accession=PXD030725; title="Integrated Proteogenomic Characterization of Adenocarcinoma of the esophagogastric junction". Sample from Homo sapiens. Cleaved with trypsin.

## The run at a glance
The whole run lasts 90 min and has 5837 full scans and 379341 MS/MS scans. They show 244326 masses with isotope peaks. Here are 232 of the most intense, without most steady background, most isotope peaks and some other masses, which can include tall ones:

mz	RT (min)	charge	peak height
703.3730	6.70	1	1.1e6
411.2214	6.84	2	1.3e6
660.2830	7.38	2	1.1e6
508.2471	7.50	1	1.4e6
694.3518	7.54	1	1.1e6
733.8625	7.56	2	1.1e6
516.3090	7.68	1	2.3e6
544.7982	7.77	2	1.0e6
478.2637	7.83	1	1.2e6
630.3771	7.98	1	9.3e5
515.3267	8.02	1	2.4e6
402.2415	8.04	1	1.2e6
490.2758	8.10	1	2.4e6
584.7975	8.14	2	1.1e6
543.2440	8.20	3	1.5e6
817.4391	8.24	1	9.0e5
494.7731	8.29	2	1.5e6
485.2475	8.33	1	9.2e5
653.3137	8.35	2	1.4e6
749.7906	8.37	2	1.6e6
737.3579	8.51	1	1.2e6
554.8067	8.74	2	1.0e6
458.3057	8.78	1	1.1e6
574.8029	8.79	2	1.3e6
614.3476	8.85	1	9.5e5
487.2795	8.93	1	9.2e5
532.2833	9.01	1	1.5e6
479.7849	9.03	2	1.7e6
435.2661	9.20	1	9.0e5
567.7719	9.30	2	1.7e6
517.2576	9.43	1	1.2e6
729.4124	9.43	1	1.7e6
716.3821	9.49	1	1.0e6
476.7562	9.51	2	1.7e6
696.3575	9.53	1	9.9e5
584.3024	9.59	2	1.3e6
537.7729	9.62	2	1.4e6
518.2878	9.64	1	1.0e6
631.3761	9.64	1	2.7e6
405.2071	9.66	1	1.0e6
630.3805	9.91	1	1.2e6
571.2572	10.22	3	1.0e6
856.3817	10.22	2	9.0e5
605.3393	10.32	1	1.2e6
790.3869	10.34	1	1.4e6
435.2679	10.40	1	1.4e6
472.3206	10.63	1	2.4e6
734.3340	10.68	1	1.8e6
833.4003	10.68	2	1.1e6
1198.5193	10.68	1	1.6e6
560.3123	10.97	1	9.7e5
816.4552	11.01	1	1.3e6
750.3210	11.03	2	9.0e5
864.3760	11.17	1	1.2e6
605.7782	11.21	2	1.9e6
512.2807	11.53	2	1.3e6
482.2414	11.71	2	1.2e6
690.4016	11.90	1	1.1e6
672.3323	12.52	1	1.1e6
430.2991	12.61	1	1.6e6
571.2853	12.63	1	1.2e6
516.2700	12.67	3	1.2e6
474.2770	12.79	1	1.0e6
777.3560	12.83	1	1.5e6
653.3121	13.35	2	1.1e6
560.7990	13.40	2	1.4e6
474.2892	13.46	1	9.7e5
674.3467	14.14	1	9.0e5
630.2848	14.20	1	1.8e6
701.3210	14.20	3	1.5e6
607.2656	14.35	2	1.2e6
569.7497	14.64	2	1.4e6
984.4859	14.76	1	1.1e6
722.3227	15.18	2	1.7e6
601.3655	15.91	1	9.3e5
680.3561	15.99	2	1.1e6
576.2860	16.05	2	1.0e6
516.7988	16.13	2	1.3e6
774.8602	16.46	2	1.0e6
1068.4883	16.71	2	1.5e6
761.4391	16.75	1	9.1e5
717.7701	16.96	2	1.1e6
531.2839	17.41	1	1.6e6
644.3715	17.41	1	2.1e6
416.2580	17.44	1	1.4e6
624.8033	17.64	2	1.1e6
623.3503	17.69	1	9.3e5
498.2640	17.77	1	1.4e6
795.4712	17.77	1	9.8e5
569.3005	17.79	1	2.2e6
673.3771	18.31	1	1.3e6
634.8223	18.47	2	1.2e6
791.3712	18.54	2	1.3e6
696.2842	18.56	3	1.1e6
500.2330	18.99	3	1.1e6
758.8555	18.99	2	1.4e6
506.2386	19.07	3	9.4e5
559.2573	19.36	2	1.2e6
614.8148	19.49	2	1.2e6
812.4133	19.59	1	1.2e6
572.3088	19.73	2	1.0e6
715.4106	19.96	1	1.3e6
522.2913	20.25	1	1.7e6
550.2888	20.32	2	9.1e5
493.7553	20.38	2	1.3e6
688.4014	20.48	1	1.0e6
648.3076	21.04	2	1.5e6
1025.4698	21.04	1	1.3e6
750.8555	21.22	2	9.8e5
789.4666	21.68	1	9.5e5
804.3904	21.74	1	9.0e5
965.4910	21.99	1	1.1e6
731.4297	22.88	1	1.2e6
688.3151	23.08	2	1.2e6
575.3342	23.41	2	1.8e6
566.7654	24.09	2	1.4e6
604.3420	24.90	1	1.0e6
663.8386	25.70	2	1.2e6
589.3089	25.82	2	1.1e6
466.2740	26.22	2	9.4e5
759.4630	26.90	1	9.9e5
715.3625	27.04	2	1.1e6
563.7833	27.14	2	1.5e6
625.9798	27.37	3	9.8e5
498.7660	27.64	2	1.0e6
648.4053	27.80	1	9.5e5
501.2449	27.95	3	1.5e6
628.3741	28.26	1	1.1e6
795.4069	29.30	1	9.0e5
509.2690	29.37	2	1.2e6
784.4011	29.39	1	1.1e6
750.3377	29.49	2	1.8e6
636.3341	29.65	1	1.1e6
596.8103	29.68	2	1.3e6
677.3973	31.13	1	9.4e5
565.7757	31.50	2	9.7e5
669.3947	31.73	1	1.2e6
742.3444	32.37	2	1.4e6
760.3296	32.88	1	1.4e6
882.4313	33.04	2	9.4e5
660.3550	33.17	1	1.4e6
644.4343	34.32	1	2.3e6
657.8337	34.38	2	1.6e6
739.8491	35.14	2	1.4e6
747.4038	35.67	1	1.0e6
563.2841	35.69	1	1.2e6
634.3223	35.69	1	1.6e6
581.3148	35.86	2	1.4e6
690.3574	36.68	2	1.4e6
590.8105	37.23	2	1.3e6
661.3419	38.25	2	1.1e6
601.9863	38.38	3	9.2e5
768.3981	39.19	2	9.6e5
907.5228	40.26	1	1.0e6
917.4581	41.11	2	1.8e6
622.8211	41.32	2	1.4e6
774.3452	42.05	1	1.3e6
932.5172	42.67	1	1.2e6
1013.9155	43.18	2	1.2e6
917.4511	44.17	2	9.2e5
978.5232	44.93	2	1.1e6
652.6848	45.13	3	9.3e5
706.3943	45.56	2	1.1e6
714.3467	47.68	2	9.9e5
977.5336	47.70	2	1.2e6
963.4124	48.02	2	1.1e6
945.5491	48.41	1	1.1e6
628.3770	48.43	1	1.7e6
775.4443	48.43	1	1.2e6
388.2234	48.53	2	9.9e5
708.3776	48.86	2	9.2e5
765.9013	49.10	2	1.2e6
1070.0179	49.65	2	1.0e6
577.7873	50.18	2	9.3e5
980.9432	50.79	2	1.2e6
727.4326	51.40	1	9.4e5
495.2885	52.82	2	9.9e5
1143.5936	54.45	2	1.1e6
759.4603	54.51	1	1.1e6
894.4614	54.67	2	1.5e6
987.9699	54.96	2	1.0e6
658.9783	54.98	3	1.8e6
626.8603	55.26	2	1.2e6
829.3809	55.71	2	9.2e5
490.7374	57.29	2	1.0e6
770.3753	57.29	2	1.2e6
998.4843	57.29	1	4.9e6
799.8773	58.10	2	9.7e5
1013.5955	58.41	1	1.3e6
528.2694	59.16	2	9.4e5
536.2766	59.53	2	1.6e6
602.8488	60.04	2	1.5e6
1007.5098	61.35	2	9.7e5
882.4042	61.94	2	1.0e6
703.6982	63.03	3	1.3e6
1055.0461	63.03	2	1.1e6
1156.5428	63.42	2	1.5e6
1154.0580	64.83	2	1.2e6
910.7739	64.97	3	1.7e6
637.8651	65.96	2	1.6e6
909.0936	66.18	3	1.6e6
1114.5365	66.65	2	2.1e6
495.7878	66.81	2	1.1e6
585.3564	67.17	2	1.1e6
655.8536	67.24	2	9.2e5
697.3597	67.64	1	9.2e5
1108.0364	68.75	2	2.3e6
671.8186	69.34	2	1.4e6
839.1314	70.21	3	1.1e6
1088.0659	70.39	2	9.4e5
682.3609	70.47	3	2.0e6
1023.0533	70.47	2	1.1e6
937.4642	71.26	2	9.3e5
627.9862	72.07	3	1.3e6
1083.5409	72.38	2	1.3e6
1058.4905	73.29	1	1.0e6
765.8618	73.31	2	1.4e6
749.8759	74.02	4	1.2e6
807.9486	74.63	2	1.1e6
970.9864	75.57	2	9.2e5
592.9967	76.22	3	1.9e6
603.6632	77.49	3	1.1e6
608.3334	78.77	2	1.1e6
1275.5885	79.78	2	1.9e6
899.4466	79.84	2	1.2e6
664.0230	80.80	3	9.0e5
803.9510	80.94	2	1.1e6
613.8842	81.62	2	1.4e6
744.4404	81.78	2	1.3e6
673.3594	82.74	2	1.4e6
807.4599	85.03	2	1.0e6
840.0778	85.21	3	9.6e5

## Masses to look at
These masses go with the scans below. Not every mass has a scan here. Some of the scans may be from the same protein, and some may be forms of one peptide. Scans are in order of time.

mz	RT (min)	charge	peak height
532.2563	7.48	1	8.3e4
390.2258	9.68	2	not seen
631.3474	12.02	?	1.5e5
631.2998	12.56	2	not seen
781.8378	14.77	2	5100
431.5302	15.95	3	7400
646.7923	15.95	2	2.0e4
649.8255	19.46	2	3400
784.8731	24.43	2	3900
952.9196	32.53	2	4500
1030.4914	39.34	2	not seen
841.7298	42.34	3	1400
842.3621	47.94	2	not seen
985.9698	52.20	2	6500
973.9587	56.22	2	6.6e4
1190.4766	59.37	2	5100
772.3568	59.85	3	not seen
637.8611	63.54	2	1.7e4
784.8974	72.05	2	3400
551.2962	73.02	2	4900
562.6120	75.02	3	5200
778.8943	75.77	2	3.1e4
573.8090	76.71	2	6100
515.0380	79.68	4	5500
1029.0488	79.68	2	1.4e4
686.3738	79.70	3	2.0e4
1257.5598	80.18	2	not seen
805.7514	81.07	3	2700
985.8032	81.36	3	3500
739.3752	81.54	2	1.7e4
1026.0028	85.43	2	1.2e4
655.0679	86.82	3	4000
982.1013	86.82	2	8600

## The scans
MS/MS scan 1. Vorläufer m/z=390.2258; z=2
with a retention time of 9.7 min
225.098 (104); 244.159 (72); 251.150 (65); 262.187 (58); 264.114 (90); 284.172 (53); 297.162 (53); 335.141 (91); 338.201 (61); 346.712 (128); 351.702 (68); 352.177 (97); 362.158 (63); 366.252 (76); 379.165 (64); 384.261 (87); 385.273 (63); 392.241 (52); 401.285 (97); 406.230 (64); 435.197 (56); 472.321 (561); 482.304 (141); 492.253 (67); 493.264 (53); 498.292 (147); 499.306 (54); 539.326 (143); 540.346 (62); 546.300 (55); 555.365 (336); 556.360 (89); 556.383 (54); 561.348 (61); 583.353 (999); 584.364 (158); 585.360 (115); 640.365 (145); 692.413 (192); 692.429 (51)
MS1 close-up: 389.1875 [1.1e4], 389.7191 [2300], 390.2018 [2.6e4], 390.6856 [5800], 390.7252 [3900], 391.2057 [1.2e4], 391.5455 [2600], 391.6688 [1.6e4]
Fragment annotation:
  472.321 y4
  555.365 y5
  692.413 y6
  346.712 y6++
  225.098 b2
  401.285 y3
  384.261 y3-NH3
  492.253 b5
  379.165 b4
  338.201 y6-NH3++
Peptide: SHT(-h2o)ALLR
Match confidence: 90%
Other candidates: none close

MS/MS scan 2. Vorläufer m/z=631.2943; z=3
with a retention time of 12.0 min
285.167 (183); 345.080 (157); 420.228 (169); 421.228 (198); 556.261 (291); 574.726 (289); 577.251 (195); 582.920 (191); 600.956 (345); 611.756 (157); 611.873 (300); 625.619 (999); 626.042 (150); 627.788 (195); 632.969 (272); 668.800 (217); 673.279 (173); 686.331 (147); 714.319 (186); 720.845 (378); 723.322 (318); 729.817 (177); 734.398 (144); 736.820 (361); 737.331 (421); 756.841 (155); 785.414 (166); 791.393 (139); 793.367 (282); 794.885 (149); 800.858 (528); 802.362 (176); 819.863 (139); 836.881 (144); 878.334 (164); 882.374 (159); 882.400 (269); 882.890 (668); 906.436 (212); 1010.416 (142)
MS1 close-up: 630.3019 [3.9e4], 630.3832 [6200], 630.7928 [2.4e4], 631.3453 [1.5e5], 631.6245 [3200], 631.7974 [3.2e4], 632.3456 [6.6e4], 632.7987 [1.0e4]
Fragment annotation:
  625.619 parent-NH3+++
  800.858 y12++
  720.845 y11++
  736.820 b11++
  793.367 b12++
  882.400 y13++
  420.228 y3
  611.756 b9++
Peptide: KYC(cam)QRPC(cam)DNLHLC(cam)K
Match confidence: 90%
Other candidates: none close

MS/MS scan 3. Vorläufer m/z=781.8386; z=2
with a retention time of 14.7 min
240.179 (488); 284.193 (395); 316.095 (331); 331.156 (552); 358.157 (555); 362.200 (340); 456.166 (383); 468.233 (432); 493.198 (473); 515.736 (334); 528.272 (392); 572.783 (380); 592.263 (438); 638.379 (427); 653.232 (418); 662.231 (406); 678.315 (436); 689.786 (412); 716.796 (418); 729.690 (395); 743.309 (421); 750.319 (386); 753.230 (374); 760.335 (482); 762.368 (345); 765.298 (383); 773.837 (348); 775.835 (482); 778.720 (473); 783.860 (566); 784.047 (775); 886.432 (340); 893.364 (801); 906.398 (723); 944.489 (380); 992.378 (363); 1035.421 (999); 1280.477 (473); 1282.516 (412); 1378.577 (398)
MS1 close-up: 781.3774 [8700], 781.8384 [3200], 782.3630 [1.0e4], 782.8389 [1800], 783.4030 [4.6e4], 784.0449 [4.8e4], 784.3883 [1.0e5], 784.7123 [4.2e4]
Fragment annotation:
  1035.421 y9
  906.398 y8
  592.263 y5
  716.796 y13-NH3++
  689.786 y12++
  1378.577 y12
  284.193 b3
  528.272 b5
  362.200 y3
Peptide: LAVDEEENADN(deam)NTK
Match confidence: 50%
Other candidates: LAVDEEENADNN(deam)TK (10%)

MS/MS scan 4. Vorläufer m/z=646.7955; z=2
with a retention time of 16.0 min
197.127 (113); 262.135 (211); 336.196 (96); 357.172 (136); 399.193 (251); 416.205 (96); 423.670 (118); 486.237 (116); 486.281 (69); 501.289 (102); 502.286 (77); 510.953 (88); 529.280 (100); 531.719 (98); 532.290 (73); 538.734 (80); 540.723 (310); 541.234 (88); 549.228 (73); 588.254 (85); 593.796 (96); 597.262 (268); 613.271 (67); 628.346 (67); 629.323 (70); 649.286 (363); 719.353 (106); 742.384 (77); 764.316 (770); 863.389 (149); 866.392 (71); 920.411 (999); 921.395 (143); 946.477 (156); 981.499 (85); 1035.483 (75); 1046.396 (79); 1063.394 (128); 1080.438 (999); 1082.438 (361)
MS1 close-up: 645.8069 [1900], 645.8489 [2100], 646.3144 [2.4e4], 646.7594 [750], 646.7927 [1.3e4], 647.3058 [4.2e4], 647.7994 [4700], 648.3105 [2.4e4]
Fragment annotation:
  1080.438 y9
  920.411 y8
  764.316 y6
  649.286 y5
  540.723 y9++
  597.262 y10++
  399.193 y3
  262.135 y2
  863.389 y7
  486.237 y4
  529.280 b5
  531.719 y9-H2O++
  588.254 y10-H2O++
Peptide: VLC(cam)GVDYSHDK
Match confidence: 99%
Other candidates: none close

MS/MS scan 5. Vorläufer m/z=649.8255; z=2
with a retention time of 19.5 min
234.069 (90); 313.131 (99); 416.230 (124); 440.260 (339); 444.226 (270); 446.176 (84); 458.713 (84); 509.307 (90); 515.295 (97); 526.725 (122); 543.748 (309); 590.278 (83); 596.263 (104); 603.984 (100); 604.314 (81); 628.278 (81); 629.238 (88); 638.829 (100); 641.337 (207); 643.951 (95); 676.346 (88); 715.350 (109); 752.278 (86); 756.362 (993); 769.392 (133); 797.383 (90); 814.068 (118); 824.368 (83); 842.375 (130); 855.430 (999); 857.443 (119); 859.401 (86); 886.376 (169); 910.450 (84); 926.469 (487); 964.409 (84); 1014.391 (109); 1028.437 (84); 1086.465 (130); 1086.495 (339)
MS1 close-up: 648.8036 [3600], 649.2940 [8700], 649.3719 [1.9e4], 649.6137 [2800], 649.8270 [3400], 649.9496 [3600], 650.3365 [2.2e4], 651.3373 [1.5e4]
Fragment annotation:
  855.430 y8
  756.362 y7
  926.469 y9
  1086.495 y10
  440.260 y4
  543.748 y10++
  444.226 b4
  641.337 y6
  842.375 b8-NH3
  416.230 a4
  859.401 b8
Peptide: LVC(cam)AVDSNPPAR
Match confidence: 99%
Other candidates: none close

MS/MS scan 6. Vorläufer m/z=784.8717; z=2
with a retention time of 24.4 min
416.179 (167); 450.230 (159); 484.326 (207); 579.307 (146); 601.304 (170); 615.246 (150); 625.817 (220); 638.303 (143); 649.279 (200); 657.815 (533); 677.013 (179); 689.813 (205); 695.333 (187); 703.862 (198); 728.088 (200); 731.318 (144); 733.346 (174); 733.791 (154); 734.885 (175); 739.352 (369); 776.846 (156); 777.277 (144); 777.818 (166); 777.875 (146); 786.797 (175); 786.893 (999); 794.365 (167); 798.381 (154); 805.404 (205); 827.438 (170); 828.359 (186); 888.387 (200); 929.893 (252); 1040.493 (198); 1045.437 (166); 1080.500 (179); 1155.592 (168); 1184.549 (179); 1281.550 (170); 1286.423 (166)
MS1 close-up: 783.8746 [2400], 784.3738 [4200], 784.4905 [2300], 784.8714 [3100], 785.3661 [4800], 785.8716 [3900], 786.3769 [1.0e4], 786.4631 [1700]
Fragment annotation:
  739.352 y7
  1040.493 y10
  416.179 b4
  450.230 y4
  731.318 b7
  638.303 y6
Peptide: VNDSLSDVTSTTSSR
Match confidence: 90%
Other candidates: none close

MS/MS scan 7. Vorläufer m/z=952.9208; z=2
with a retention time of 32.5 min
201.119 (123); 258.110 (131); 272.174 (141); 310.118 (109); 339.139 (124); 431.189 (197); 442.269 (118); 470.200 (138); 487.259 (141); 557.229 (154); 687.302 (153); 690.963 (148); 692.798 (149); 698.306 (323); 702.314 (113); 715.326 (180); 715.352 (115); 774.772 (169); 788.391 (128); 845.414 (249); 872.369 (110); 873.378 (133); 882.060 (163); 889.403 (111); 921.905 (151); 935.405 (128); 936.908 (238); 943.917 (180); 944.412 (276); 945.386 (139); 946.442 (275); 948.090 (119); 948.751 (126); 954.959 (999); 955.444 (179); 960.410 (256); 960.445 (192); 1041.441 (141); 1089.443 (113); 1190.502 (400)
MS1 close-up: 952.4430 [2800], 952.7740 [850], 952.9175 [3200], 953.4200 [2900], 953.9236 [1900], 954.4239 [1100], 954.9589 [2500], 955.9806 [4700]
Fragment annotation:
  1190.502 y10
  698.306 b8-NH3
  944.412 parent-NH3++
  960.410 y8
  431.189 b5
  715.326 b8
  943.917 parent-H2O++
  687.302 y6
  272.174 y2
  470.200 b6-H2O
  873.378 y7
  1089.443 y9
  872.369 y16-NH3++
Peptide: GSASQGNLTESWADDNPR
Match confidence: 90%
Other candidates: none close

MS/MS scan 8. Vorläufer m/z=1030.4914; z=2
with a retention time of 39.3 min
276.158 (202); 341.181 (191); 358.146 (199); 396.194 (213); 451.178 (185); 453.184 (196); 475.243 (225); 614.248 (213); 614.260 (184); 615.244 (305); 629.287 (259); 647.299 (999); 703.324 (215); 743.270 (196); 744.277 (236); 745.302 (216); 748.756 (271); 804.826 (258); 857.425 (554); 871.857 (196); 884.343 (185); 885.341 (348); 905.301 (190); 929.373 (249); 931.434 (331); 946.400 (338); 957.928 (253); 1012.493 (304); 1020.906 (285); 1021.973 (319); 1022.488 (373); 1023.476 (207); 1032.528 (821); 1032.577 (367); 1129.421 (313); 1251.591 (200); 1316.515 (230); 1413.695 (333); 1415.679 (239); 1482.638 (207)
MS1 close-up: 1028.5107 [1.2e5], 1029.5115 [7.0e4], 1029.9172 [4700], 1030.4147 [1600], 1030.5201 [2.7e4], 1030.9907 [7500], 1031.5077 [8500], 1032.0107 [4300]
Fragment annotation:
  647.299 y5
  946.400 b8
  1413.695 b12
  1021.973 parent-NH3++
  629.287 y5-H2O
  929.373 b8-NH3
  703.324 b6
  276.158 y2
Peptide: DEKTTQDQLEKPQNEEK
Match confidence: 45%
Other candidates: STSATDTHHVEM(ox)ARERSK with an M+1 precursor (10%)

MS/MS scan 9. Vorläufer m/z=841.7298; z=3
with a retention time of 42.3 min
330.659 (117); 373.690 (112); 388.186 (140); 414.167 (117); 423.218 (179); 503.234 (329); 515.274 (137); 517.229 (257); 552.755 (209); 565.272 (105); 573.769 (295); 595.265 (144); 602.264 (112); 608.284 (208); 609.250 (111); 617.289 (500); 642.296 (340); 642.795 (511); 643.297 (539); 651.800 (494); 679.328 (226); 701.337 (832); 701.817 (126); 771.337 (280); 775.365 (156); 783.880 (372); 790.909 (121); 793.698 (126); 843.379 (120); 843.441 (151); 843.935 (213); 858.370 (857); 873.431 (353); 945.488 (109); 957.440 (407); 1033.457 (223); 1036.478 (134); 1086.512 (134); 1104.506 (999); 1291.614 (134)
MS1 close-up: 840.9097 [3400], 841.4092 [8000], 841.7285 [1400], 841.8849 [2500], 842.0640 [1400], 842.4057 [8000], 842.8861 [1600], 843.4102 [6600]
Fragment annotation:
  1104.506 y9
  858.370 y7
  701.337 b13-H2O++
  643.297 b6-NH3
  617.289 b11++
  651.800 b12-H2O++
  957.440 y8
  783.880 b14++
  873.431 b8
  642.296 y5
  573.769 b10++
  771.337 y6
  517.229 b9++
  1033.457 b9
  552.755 y9++
  608.284 b11-H2O++
  775.365 b14-NH3++
  701.817 b13-NH3++
  330.659 b6++
Peptide: GHLTHNNVC(cam)LSSVFVSEDGHWK
Match confidence: 90%
Other candidates: none close

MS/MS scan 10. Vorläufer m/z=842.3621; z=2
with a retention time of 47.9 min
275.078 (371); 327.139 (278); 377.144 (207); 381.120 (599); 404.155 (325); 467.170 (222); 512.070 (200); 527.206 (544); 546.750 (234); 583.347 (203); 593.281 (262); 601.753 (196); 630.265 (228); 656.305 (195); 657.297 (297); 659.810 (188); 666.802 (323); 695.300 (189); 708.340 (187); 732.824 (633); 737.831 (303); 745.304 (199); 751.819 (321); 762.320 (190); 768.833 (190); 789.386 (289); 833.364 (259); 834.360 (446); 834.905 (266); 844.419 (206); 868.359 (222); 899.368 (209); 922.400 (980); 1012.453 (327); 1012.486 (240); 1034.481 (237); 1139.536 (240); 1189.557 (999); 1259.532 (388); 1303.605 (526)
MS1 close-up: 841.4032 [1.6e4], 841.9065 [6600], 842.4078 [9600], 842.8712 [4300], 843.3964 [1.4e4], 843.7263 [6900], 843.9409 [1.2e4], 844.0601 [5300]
Fragment annotation:
  1189.557 y11
  922.400 y8
  381.120 b3
  1303.605 y12
  1259.532 b11
  275.078 int. C(cam)N
  1012.453 b9
  404.155 int. C(cam)SVG
  751.819 b14++
  833.364 parent-H2O++
  546.750 y10++
  630.265 b11++
  899.368 b8
  745.304 b7-NH3
  762.320 b7
Peptide: GYC(cam)NPGIHLC(cam)SVGSY
Match confidence: 99%
Other candidates: none close

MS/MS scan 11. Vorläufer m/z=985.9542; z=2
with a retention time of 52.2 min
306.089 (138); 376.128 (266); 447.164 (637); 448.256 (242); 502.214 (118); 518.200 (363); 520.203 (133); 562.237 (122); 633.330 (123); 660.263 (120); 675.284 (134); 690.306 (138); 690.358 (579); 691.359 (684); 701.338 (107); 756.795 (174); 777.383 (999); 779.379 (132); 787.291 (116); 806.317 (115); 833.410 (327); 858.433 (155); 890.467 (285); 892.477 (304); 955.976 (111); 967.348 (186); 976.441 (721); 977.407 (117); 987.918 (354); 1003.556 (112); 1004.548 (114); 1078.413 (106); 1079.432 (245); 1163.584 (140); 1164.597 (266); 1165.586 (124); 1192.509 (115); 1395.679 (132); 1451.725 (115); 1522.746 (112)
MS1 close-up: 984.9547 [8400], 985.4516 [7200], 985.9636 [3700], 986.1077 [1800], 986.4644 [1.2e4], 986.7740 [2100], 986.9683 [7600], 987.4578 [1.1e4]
Fragment annotation:
  777.383 y7
  976.441 parent-NH3++
  890.467 y8
  1164.597 y10 isotope
  1079.432 b10
  1163.584 y10
  806.317 b8
  1192.509 b11
  1003.556 y9
Peptide: SNNM(ox)ATNGC(cam)ILLGETTEK with an M+2 precursor
Match confidence: 60%
Other candidates: none close

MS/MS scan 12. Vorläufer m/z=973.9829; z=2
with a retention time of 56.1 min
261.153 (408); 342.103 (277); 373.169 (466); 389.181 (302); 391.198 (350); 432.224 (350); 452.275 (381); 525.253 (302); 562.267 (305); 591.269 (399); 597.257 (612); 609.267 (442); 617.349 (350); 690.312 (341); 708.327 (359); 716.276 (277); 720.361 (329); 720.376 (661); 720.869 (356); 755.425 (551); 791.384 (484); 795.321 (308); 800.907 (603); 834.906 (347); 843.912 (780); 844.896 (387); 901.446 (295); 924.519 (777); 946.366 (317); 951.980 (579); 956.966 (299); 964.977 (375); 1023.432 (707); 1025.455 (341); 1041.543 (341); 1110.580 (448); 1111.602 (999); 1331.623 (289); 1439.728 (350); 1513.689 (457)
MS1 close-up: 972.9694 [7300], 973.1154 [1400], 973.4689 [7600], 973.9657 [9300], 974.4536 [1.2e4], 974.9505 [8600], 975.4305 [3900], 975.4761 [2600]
Fragment annotation:
  843.912 y15++
  924.519 y8
  1023.432 b9
  720.376 y13++
  791.384 y14-H2O++
  1110.580 y10
  609.267 b5
  261.153 b2
  591.269 b5-H2O
  964.977 parent-H2O++
  708.327 b6
  617.349 y5
  1439.728 y13
  834.906 y15-H2O++
  690.312 b6-H2O
Peptide: FLSC(cam)TVEADGIHLVTER
Match confidence: 90%
Other candidates: none close

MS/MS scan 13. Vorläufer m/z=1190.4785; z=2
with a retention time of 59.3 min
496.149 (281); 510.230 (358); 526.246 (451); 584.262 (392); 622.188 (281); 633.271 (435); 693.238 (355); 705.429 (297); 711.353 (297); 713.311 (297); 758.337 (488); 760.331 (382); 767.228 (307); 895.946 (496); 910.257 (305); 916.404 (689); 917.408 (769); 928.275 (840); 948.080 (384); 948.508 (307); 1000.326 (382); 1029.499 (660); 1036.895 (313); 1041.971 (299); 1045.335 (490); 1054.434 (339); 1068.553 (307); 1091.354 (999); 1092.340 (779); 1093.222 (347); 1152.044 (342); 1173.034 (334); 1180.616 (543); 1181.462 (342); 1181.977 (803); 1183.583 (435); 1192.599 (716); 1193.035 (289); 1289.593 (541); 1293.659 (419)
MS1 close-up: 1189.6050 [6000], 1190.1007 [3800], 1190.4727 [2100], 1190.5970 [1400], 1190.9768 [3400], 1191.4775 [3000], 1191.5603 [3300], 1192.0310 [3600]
Fragment annotation:
  1091.354 b8
  928.275 b7
  1181.977 parent-NH3++
  917.408 y8 isotope
  916.404 y8
  1029.499 y9
  1289.593 y11
  758.337 y6
  526.246 y4
  1181.462 parent-H2O++
  910.257 b7-H2O
Peptide: C(cam)FC(cam)EDTDYPYLGTTMDTYK
Match confidence: 90%
Other candidates: none close

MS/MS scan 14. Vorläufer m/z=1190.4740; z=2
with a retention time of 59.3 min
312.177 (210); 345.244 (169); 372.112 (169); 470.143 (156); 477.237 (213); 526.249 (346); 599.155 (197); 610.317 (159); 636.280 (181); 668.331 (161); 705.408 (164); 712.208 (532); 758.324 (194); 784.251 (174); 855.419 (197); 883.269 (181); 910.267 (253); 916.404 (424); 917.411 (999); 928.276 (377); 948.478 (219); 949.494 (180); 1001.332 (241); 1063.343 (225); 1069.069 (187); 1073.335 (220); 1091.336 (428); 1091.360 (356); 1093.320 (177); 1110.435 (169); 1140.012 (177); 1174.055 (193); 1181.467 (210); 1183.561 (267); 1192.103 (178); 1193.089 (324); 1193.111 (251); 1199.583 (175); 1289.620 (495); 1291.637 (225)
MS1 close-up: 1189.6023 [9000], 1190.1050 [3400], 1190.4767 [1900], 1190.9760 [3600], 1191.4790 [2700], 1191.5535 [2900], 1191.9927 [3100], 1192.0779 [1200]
The same precursor as scan 13 and at about the same time. Shared peaks include scan 13's b7, b8, y4, y8 and y11.
Fragment annotation:
  712.208 b5
  1289.620 y11
  1091.336 b8
  916.404 y8
  928.276 b7
  526.249 y4
  910.267 b7-H2O
  1063.343 a8
  1073.335 b8-H2O
  1181.467 parent-H2O++
Peptide: C(cam)FC(cam)EDTDYPYLGTTMDTYK
Match confidence: 90%
Other candidates: none close

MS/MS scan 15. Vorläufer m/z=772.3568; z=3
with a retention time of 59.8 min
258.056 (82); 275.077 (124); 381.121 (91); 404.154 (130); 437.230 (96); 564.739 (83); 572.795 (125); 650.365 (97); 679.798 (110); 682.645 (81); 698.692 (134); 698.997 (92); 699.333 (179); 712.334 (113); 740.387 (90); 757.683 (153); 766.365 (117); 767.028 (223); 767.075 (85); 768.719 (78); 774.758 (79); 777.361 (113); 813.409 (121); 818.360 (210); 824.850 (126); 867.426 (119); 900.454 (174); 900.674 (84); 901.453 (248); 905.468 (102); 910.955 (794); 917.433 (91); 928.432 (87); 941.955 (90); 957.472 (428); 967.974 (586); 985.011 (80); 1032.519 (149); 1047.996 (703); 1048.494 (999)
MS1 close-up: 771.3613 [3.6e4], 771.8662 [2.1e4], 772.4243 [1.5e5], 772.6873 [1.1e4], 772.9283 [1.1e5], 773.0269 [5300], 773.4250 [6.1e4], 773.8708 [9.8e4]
Fragment annotation:
  1048.494 y18++ isotope
  910.955 y16++
  1047.996 y18++
  967.974 y17++
  957.472 y8
  699.333 y18+++ isotope
  900.454 y7
  824.850 b15-NH3++
  275.077 int. C(cam)N
  813.409 y6
  766.365 parent-H2O+++
  679.798 b12++
  650.365 y5
  698.997 y18+++
  381.121 b3
Peptide: GYC(cam)NPGIHLC(cam)SVGSYTINFR
Match confidence: 90%
Other candidates: none close

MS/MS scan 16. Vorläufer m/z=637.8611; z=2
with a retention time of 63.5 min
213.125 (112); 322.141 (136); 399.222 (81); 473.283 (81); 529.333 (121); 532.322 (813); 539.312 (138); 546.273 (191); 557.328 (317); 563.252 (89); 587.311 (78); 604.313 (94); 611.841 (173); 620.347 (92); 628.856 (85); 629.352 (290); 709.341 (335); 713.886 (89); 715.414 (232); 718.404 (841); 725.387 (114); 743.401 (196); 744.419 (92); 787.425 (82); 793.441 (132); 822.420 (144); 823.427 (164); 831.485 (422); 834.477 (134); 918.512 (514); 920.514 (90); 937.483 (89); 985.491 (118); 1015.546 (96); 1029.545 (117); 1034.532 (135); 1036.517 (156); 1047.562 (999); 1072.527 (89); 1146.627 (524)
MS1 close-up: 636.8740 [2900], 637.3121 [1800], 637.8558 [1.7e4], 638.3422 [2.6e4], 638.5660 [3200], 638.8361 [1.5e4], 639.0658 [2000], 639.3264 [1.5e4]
Fragment annotation:
  1047.562 y8
  718.404 y5
  532.322 y4
  1146.627 y9
  918.512 y7
  831.485 y6
  557.328 b5
  629.352 parent-NH3++
  715.414 a6
  743.401 b6
  823.427 b7-NH3
  539.312 b5-H2O
  529.333 a5
  1029.545 y8-H2O
  725.387 b6-H2O
  628.856 parent-H2O++
Peptide: KVESLWPIFR
Match confidence: 99%
Other candidates: none close
Likely also present: GFSYLYGAWGR, charge 2, m/z 638.81; its peaks: y5 546.273, y6 709.341, y7 822.420, y8 985.491

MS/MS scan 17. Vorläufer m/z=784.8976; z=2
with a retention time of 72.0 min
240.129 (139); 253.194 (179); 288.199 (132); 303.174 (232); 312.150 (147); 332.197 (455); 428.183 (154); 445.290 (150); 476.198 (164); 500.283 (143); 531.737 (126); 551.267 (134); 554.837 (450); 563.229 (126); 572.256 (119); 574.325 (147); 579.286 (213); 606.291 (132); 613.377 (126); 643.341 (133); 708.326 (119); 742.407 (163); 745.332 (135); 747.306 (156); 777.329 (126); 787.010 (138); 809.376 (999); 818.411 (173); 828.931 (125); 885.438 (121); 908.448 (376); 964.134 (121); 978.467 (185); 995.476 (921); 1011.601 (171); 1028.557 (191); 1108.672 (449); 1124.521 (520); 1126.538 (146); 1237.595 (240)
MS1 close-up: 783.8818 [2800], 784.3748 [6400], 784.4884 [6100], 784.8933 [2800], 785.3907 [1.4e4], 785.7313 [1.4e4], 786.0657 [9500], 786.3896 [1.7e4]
Fragment annotation:
  809.376 y6
  995.476 y8
  1124.521 y9
  332.197 b3
  908.448 y7
  1237.595 y10
  303.174 y2
  579.286 y4
  978.467 y8-NH3
  742.407 b7-H2O
  574.325 b5
  643.341 b6-H2O
  708.326 y5
Peptide: ALFLESVTEFEQR
Match confidence: 99%
Other candidates: none close

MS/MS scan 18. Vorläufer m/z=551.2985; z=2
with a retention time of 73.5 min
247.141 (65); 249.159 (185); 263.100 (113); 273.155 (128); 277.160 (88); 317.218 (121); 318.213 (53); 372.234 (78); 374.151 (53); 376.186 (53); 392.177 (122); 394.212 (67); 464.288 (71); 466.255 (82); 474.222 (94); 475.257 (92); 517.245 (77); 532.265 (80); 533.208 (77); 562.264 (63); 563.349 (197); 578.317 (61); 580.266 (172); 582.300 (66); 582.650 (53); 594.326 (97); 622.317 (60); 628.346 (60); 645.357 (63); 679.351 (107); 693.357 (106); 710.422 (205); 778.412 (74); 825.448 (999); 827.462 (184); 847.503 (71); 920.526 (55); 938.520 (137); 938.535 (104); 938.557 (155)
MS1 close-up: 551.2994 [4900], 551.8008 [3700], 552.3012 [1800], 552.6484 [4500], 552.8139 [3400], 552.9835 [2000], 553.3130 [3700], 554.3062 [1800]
Fragment annotation:
  825.448 y7
  710.422 y6
  563.349 y5
  249.159 a2
  392.177 b3
  317.218 y3
  263.100 int. DF
  938.535 y8
  475.257 int. LDFV
  277.160 b2
  464.288 y4
  394.212 int. FVF
  920.526 y8-H2O
  376.186 int. LDF
Peptide: YLDFVFAVK
Match confidence: 99%
Other candidates: none close

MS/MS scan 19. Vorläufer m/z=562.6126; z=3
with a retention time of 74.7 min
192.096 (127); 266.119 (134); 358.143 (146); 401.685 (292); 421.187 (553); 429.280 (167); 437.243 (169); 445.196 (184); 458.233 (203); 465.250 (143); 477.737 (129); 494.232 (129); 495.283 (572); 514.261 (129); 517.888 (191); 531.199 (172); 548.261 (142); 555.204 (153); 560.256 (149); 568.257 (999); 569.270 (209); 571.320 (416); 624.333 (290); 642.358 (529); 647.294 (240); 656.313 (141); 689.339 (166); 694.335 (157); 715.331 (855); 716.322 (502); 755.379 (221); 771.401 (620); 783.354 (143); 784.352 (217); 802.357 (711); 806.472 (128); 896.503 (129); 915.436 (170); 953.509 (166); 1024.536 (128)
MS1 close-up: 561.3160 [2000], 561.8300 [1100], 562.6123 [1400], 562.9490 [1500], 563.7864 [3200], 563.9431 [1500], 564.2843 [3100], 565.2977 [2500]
Fragment annotation:
  568.257 y5
  715.331 y6
  802.357 y7
  771.401 b7
  421.187 y4
  642.358 b6
  571.320 b5
  401.685 y7++
  624.333 int. PIVNAE
  784.352 y7-H2O
  458.233 y8++
  915.436 y8
  953.509 b9-H2O
  656.313 y12-NH3++
Peptide: FPIVNAELSFFGHAH
Match confidence: 98%
Other candidates: none close

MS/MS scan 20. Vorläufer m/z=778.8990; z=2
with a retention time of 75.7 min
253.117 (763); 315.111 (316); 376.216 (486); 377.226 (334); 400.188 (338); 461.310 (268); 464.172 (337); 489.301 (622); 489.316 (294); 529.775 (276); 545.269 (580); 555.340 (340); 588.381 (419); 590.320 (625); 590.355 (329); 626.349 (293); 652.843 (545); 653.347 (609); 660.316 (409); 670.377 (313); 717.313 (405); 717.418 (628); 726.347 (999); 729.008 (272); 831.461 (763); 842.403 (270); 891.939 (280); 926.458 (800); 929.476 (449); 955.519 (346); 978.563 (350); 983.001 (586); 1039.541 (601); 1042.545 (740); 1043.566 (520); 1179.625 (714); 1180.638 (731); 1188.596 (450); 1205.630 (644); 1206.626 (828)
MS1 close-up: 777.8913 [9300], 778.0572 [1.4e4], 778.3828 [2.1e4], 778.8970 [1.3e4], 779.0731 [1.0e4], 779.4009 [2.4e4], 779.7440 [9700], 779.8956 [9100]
Fragment annotation:
  726.347 y7
  1206.626 b11 isotope
  253.117 y2
  831.461 b7
  1042.545 b10
  1205.630 b11
  717.418 b6
  489.301 b4
  545.269 int. PGGYVA
  376.216 b3
  1188.596 b11-NH3
  588.381 b5
  461.310 a4
Peptide: LVYLVENPGGYVAY
Match confidence: 99%
Other candidates: none close

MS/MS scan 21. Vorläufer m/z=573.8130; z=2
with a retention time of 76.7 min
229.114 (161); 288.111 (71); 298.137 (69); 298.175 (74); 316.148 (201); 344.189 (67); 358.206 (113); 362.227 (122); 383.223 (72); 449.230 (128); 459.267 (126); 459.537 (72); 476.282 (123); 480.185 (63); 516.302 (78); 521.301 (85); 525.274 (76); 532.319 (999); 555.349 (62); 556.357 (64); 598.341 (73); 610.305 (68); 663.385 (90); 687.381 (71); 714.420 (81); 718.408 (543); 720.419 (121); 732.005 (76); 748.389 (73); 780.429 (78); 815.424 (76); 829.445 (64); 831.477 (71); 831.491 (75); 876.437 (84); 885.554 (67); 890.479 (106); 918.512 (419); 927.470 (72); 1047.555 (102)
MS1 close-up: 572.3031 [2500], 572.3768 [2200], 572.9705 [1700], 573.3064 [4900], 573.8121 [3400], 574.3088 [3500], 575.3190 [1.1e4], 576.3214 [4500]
Against scan 16, the neutral mass is about 128.10 Da lighter. Recurring here: that scan's y4, y5, y6, y7 and y8.
Fragment annotation:
  532.319 y4
  718.408 y5
  918.512 y7
  316.148 b3
  229.114 b2
  1047.555 y8
  831.491 y6
  298.137 b3-H2O
Peptide: VESLWPIFR
Match confidence: 99%
Other candidates: none close

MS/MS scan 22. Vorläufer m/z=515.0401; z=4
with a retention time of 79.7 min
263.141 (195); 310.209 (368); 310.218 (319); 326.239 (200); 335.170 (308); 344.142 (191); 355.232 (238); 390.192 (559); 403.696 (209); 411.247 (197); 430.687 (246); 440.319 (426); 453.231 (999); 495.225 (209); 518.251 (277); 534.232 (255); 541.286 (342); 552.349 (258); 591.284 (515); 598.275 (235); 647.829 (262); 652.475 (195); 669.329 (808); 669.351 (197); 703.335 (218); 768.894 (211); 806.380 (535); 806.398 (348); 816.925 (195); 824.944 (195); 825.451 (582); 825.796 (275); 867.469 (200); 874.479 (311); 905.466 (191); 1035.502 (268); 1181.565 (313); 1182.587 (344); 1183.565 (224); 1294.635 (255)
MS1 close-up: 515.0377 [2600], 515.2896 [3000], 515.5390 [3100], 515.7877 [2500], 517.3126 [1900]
Fragment annotation:
  453.231 y7++
  669.329 y5
  591.284 y9++
  310.209 b3
  806.398 y6
  1181.565 y9
  874.479 y14++
  335.170 y5++
  647.829 y10++
  1294.635 y10
  355.232 int. LLQ
  703.335 y11-NH3++
  403.696 y6++
  411.247 y3
  824.944 y13++
  905.466 y7
Peptide: VIPVLLQLFEVHEEHVR
Match confidence: 99%
Other candidates: none close

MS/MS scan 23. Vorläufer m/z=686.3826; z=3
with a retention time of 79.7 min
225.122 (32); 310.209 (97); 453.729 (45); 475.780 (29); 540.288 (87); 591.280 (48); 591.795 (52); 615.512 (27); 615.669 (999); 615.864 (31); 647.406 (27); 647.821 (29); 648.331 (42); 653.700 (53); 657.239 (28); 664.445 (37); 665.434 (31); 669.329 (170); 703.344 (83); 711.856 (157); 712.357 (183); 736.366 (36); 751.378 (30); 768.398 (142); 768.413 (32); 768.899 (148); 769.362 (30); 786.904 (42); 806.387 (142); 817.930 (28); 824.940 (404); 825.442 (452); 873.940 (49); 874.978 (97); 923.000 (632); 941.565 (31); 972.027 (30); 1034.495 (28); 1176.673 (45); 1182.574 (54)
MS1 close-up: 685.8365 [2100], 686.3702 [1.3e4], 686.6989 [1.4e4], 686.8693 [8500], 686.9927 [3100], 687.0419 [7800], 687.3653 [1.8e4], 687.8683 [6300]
Same neutral mass as scan 22, in a different charge state and at about the same time. The peaks in common include scan 22's b3, y5, y6, y9++ and y13++.
Fragment annotation:
  615.669 y15+++
  923.000 y15++
  825.442 y13++ isotope
  824.940 y13++
  712.357 y11++ isotope
  669.329 y5
  711.856 y11++
  768.899 y12++ isotope
  768.398 y12++
  806.387 y6
  310.209 b3
  540.288 y4
  703.344 y11-NH3++
  591.280 y9++
  1034.495 y8
Peptide: VIPVLLQLFEVHEEHVR
Match confidence: 99%
Other candidates: none close

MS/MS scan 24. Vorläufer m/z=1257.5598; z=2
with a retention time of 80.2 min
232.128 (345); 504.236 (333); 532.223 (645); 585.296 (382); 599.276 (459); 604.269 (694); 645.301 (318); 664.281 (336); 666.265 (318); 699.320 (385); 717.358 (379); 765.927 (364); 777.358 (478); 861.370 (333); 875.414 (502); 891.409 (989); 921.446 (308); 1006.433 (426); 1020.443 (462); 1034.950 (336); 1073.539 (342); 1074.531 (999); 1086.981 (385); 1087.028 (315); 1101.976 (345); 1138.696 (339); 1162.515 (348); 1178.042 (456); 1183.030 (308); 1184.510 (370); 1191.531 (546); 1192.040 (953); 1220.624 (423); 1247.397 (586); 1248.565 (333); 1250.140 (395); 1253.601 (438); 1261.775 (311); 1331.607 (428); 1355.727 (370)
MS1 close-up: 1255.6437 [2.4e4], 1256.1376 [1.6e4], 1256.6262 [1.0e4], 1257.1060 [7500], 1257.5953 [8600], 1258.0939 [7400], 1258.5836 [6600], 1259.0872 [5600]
Fragment annotation:
  891.409 y8
  1192.040 b21++ isotope
  1191.531 b21++
  777.358 y7
  1020.443 y9
  599.276 b6
  1331.607 b12
  232.128 y2
  1073.539 b10
  664.281 y6
  504.236 y5
  861.370 b8
  1248.565 parent-H2O++
  1183.030 b21-NH3++
Peptide: HSSSTVFDLVEEYENIC(cam)GSQVN
Match confidence: 99%
Other candidates: none close

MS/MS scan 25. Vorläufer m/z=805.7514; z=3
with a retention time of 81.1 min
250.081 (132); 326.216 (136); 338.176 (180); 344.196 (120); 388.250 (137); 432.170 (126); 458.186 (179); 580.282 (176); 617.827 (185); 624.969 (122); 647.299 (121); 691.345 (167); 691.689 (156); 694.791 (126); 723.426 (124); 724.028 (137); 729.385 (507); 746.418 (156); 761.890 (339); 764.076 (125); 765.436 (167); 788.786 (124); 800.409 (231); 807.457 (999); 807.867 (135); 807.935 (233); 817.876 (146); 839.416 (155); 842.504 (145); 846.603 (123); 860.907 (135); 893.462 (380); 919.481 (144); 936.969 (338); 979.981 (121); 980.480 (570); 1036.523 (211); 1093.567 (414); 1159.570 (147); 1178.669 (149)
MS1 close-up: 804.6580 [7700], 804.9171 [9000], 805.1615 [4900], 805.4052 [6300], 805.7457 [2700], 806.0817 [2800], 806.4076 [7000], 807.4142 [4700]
Fragment annotation:
  729.385 y6-NH3
  893.462 y7
  761.890 b13++
  1036.523 y17++
  580.282 y9++
  746.418 y6
  1159.570 y9
  388.250 y3
  979.981 y16++
  344.196 b3
Peptide: MVLLSHIEAYVEHFTQEQLK
Match confidence: 90%
Other candidates: none close

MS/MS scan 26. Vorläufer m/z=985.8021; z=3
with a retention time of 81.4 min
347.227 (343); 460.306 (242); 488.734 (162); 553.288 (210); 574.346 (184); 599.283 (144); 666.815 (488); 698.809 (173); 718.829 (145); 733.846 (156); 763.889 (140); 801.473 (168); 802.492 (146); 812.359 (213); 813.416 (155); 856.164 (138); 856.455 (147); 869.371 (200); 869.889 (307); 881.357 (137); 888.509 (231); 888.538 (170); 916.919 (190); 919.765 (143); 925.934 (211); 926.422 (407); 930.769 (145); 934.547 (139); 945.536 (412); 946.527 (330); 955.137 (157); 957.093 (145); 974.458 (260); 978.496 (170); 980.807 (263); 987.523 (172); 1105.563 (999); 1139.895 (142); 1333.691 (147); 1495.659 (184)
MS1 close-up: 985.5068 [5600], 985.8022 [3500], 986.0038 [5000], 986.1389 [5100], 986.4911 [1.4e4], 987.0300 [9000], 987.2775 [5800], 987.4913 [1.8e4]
Compared with scan 24, the neutral mass is about 441.28 Da heavier. The peaks in common include scan 24's b6. Moved by the same mass: scan 24's y5 to 945.536 (y9 here), y6 to 1105.563 (y10 here).
Fragment annotation:
  1105.563 y10
  945.536 y9
  347.227 y3
  974.458 b9
  460.306 y4
  888.509 y8
  812.359 b14++
  925.934 b16++
  553.288 y10++
  869.371 b15++
  916.919 b16-H2O++
  574.346 y5
  801.473 y7
  599.283 b6
Peptide: HSSSTVFDLVEEYENIC(cam)GSQVNILSK
Match confidence: 90%
Other candidates: none close

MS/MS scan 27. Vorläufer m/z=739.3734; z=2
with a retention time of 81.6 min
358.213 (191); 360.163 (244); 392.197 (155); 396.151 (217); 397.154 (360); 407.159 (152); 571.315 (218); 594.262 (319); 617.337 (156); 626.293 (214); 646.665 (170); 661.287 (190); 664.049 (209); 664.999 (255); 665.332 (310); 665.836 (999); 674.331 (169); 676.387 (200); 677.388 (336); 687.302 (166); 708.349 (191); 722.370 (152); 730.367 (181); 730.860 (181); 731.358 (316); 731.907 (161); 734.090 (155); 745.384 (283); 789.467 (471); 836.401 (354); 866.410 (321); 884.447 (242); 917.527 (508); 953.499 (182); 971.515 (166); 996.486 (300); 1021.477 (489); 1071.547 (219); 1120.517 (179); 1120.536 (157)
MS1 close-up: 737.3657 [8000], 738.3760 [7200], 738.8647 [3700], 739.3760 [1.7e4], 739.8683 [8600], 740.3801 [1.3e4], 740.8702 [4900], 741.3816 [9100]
Fragment annotation:
  665.836 y12++
  1021.477 y9
  836.401 y7
  594.262 y5
  731.358 parent-NH3++ isotope
  360.163 y3
  571.315 b5
  358.213 b3
  953.499 b9-H2O
  730.367 parent-H2O++
  730.860 parent-NH3++
  971.515 b9
  1120.536 y10
Peptide: FPIVNAELSFFGH
Match confidence: 99%
Other candidates: none close

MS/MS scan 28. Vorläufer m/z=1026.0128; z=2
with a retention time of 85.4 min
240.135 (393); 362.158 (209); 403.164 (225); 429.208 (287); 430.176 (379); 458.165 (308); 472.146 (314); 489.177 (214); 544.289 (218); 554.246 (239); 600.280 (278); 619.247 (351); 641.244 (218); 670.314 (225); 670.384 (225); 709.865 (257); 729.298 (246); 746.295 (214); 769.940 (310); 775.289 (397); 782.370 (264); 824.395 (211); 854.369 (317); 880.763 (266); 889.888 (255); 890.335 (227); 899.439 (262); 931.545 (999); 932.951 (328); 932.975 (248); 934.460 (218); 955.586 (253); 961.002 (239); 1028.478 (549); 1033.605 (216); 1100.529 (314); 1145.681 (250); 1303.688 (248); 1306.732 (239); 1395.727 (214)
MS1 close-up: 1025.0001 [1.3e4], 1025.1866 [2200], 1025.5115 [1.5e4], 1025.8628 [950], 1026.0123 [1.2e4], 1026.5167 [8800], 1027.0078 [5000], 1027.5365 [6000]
Fragment annotation:
  931.545 y9
  240.135 b3-H2O
  932.951 y18++
  429.208 b5
  1145.681 y11
  729.298 b8-NH3
Peptide: VSAGNDMAC(cam)LTTDLLTALGK
Match confidence: 60%
Other candidates: none close

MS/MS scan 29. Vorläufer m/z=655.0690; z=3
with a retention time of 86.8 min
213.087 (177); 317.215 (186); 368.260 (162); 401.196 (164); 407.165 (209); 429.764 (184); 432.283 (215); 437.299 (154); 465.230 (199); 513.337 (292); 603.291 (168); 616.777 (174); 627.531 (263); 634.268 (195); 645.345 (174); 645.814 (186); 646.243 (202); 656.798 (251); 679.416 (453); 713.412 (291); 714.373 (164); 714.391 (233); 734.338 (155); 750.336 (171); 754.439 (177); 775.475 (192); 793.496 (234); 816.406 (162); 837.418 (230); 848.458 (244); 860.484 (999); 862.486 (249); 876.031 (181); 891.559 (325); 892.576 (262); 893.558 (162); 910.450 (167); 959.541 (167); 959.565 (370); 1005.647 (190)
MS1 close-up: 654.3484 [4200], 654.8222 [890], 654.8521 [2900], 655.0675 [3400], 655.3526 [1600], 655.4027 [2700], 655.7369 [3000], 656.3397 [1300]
Fragment annotation:
  860.484 y8
  959.565 y9
  891.559 b8
  513.337 y5
  713.412 y7
  317.215 y3
  876.031 y16++
Peptide: LVPLLLNQLVFAEPVAVK
Match confidence: 90%
Other candidates: none close

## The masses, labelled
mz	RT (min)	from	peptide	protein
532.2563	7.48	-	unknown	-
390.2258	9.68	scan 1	SHT(-h2o)ALLR	LAMP2
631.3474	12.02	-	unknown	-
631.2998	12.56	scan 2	KYC(cam)QRPC(cam)DNLHLC(cam)K	ZC3HAV1
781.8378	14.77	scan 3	LAVDEEENADN(deam)NTK (uncertain)	TFRC, if the peptide is right
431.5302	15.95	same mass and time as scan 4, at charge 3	VLC(cam)GVDYSHDK	C5AR1
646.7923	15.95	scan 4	VLC(cam)GVDYSHDK	C5AR1
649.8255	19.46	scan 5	LVC(cam)AVDSNPPAR	SIGLEC7 (or a close relative)
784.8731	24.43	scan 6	VNDSLSDVTSTTSSR	ZC3HAV1
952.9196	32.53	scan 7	GSASQGNLTESWADDNPR	SIGLEC7
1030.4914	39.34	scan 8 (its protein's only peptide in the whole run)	DEKTTQDQLEKPQNEEK (only a guess)	PKIB, if the peptide is right (rests on one peptide)
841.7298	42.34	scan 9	GHLTHNNVC(cam)LSSVFVSEDGHWK	SCYL3
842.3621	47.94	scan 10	GYC(cam)NPGIHLC(cam)SVGSY	ZC3HAV1
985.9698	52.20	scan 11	SNNM(ox)ATNGC(cam)ILLGETTEK with an M+2 precursor (uncertain)	TUT4, if the peptide is right
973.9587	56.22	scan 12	FLSC(cam)TVEADGIHLVTER	SCYL3
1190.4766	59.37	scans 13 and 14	C(cam)FC(cam)EDTDYPYLGTTMDTYK	TFRC
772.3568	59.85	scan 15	GYC(cam)NPGIHLC(cam)SVGSYTINFR	ZC3HAV1
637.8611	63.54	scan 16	KVESLWPIFR	BUD31
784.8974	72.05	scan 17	ALFLESVTEFEQR	NUP107
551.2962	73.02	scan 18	YLDFVFAVK	LAMP2
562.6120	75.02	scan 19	FPIVNAELSFFGHAH	TFRC
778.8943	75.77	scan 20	LVYLVENPGGYVAY	TFRC
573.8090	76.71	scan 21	VESLWPIFR	BUD31
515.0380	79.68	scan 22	VIPVLLQLFEVHEEHVR	SCYL3
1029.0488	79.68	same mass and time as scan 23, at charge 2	VIPVLLQLFEVHEEHVR	SCYL3
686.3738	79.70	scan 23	VIPVLLQLFEVHEEHVR	SCYL3
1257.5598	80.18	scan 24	HSSSTVFDLVEEYENIC(cam)GSQVN	NUP107
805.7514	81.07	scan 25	MVLLSHIEAYVEHFTQEQLK	SCYL3
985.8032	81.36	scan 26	HSSSTVFDLVEEYENIC(cam)GSQVNILSK	NUP107
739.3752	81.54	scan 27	FPIVNAELSFFGH	TFRC
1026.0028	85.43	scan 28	VSAGNDMAC(cam)LTTDLLTALGK (uncertain)	TUT4, if the peptide is right
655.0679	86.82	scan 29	LVPLLLNQLVFAEPVAVK	SCYL3
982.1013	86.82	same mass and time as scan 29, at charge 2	LVPLLLNQLVFAEPVAVK	SCYL3

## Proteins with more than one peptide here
- Scans 1 and 18: 2 peptides of Lysosome-associated membrane glycoprotein 2 (LAMP2, P13473). These scans cover residues 267-273 and 281-289 of its 410 residues.
- Scans 2, 6, 10 and 15: 4 peptides of Zinc finger CCCH-type antiviral protein 1 (ZC3HAV1, Q7Z2W4). These scans cover residues 76-89, 489-503 and 558-577 of its 902 residues.
- Scans 5 and 7: 2 peptides of Sialic acid-binding Ig-like lectin 7 (SIGLEC7, Q9Y286). These scans cover residues 274-285 and 403-420 of its 467 residues. 1 of the peptides could also come from a close relative.
- Scans 9, 12, 22, 23, 25 and 29: 5 peptides of Protein-associating with the carboxyl-terminal domain of ezrin (SCYL3, Q8IZE3). These scans cover residues 68-84, 118-139, 290-307 and 338-374 of its 742 residues.
- Scans 13, 14, 19, 20 and 27: 4 peptides of Transferrin receptor protein 1 (TFRC, P02786). These scans cover residues 209-222, 288-302 and 556-574 of its 760 residues. Scan 3 may belong here too.
- Scans 16 and 21: 2 peptides of Protein BUD31 homolog (BUD31, P41223). These scans cover residues 42-51 of its 144 residues.
- Scans 17, 24 and 26: 3 peptides of Nuclear pore complex protein Nup107 (NUP107, P57740). These scans cover residues 165-190 and 606-618 of its 925 residues.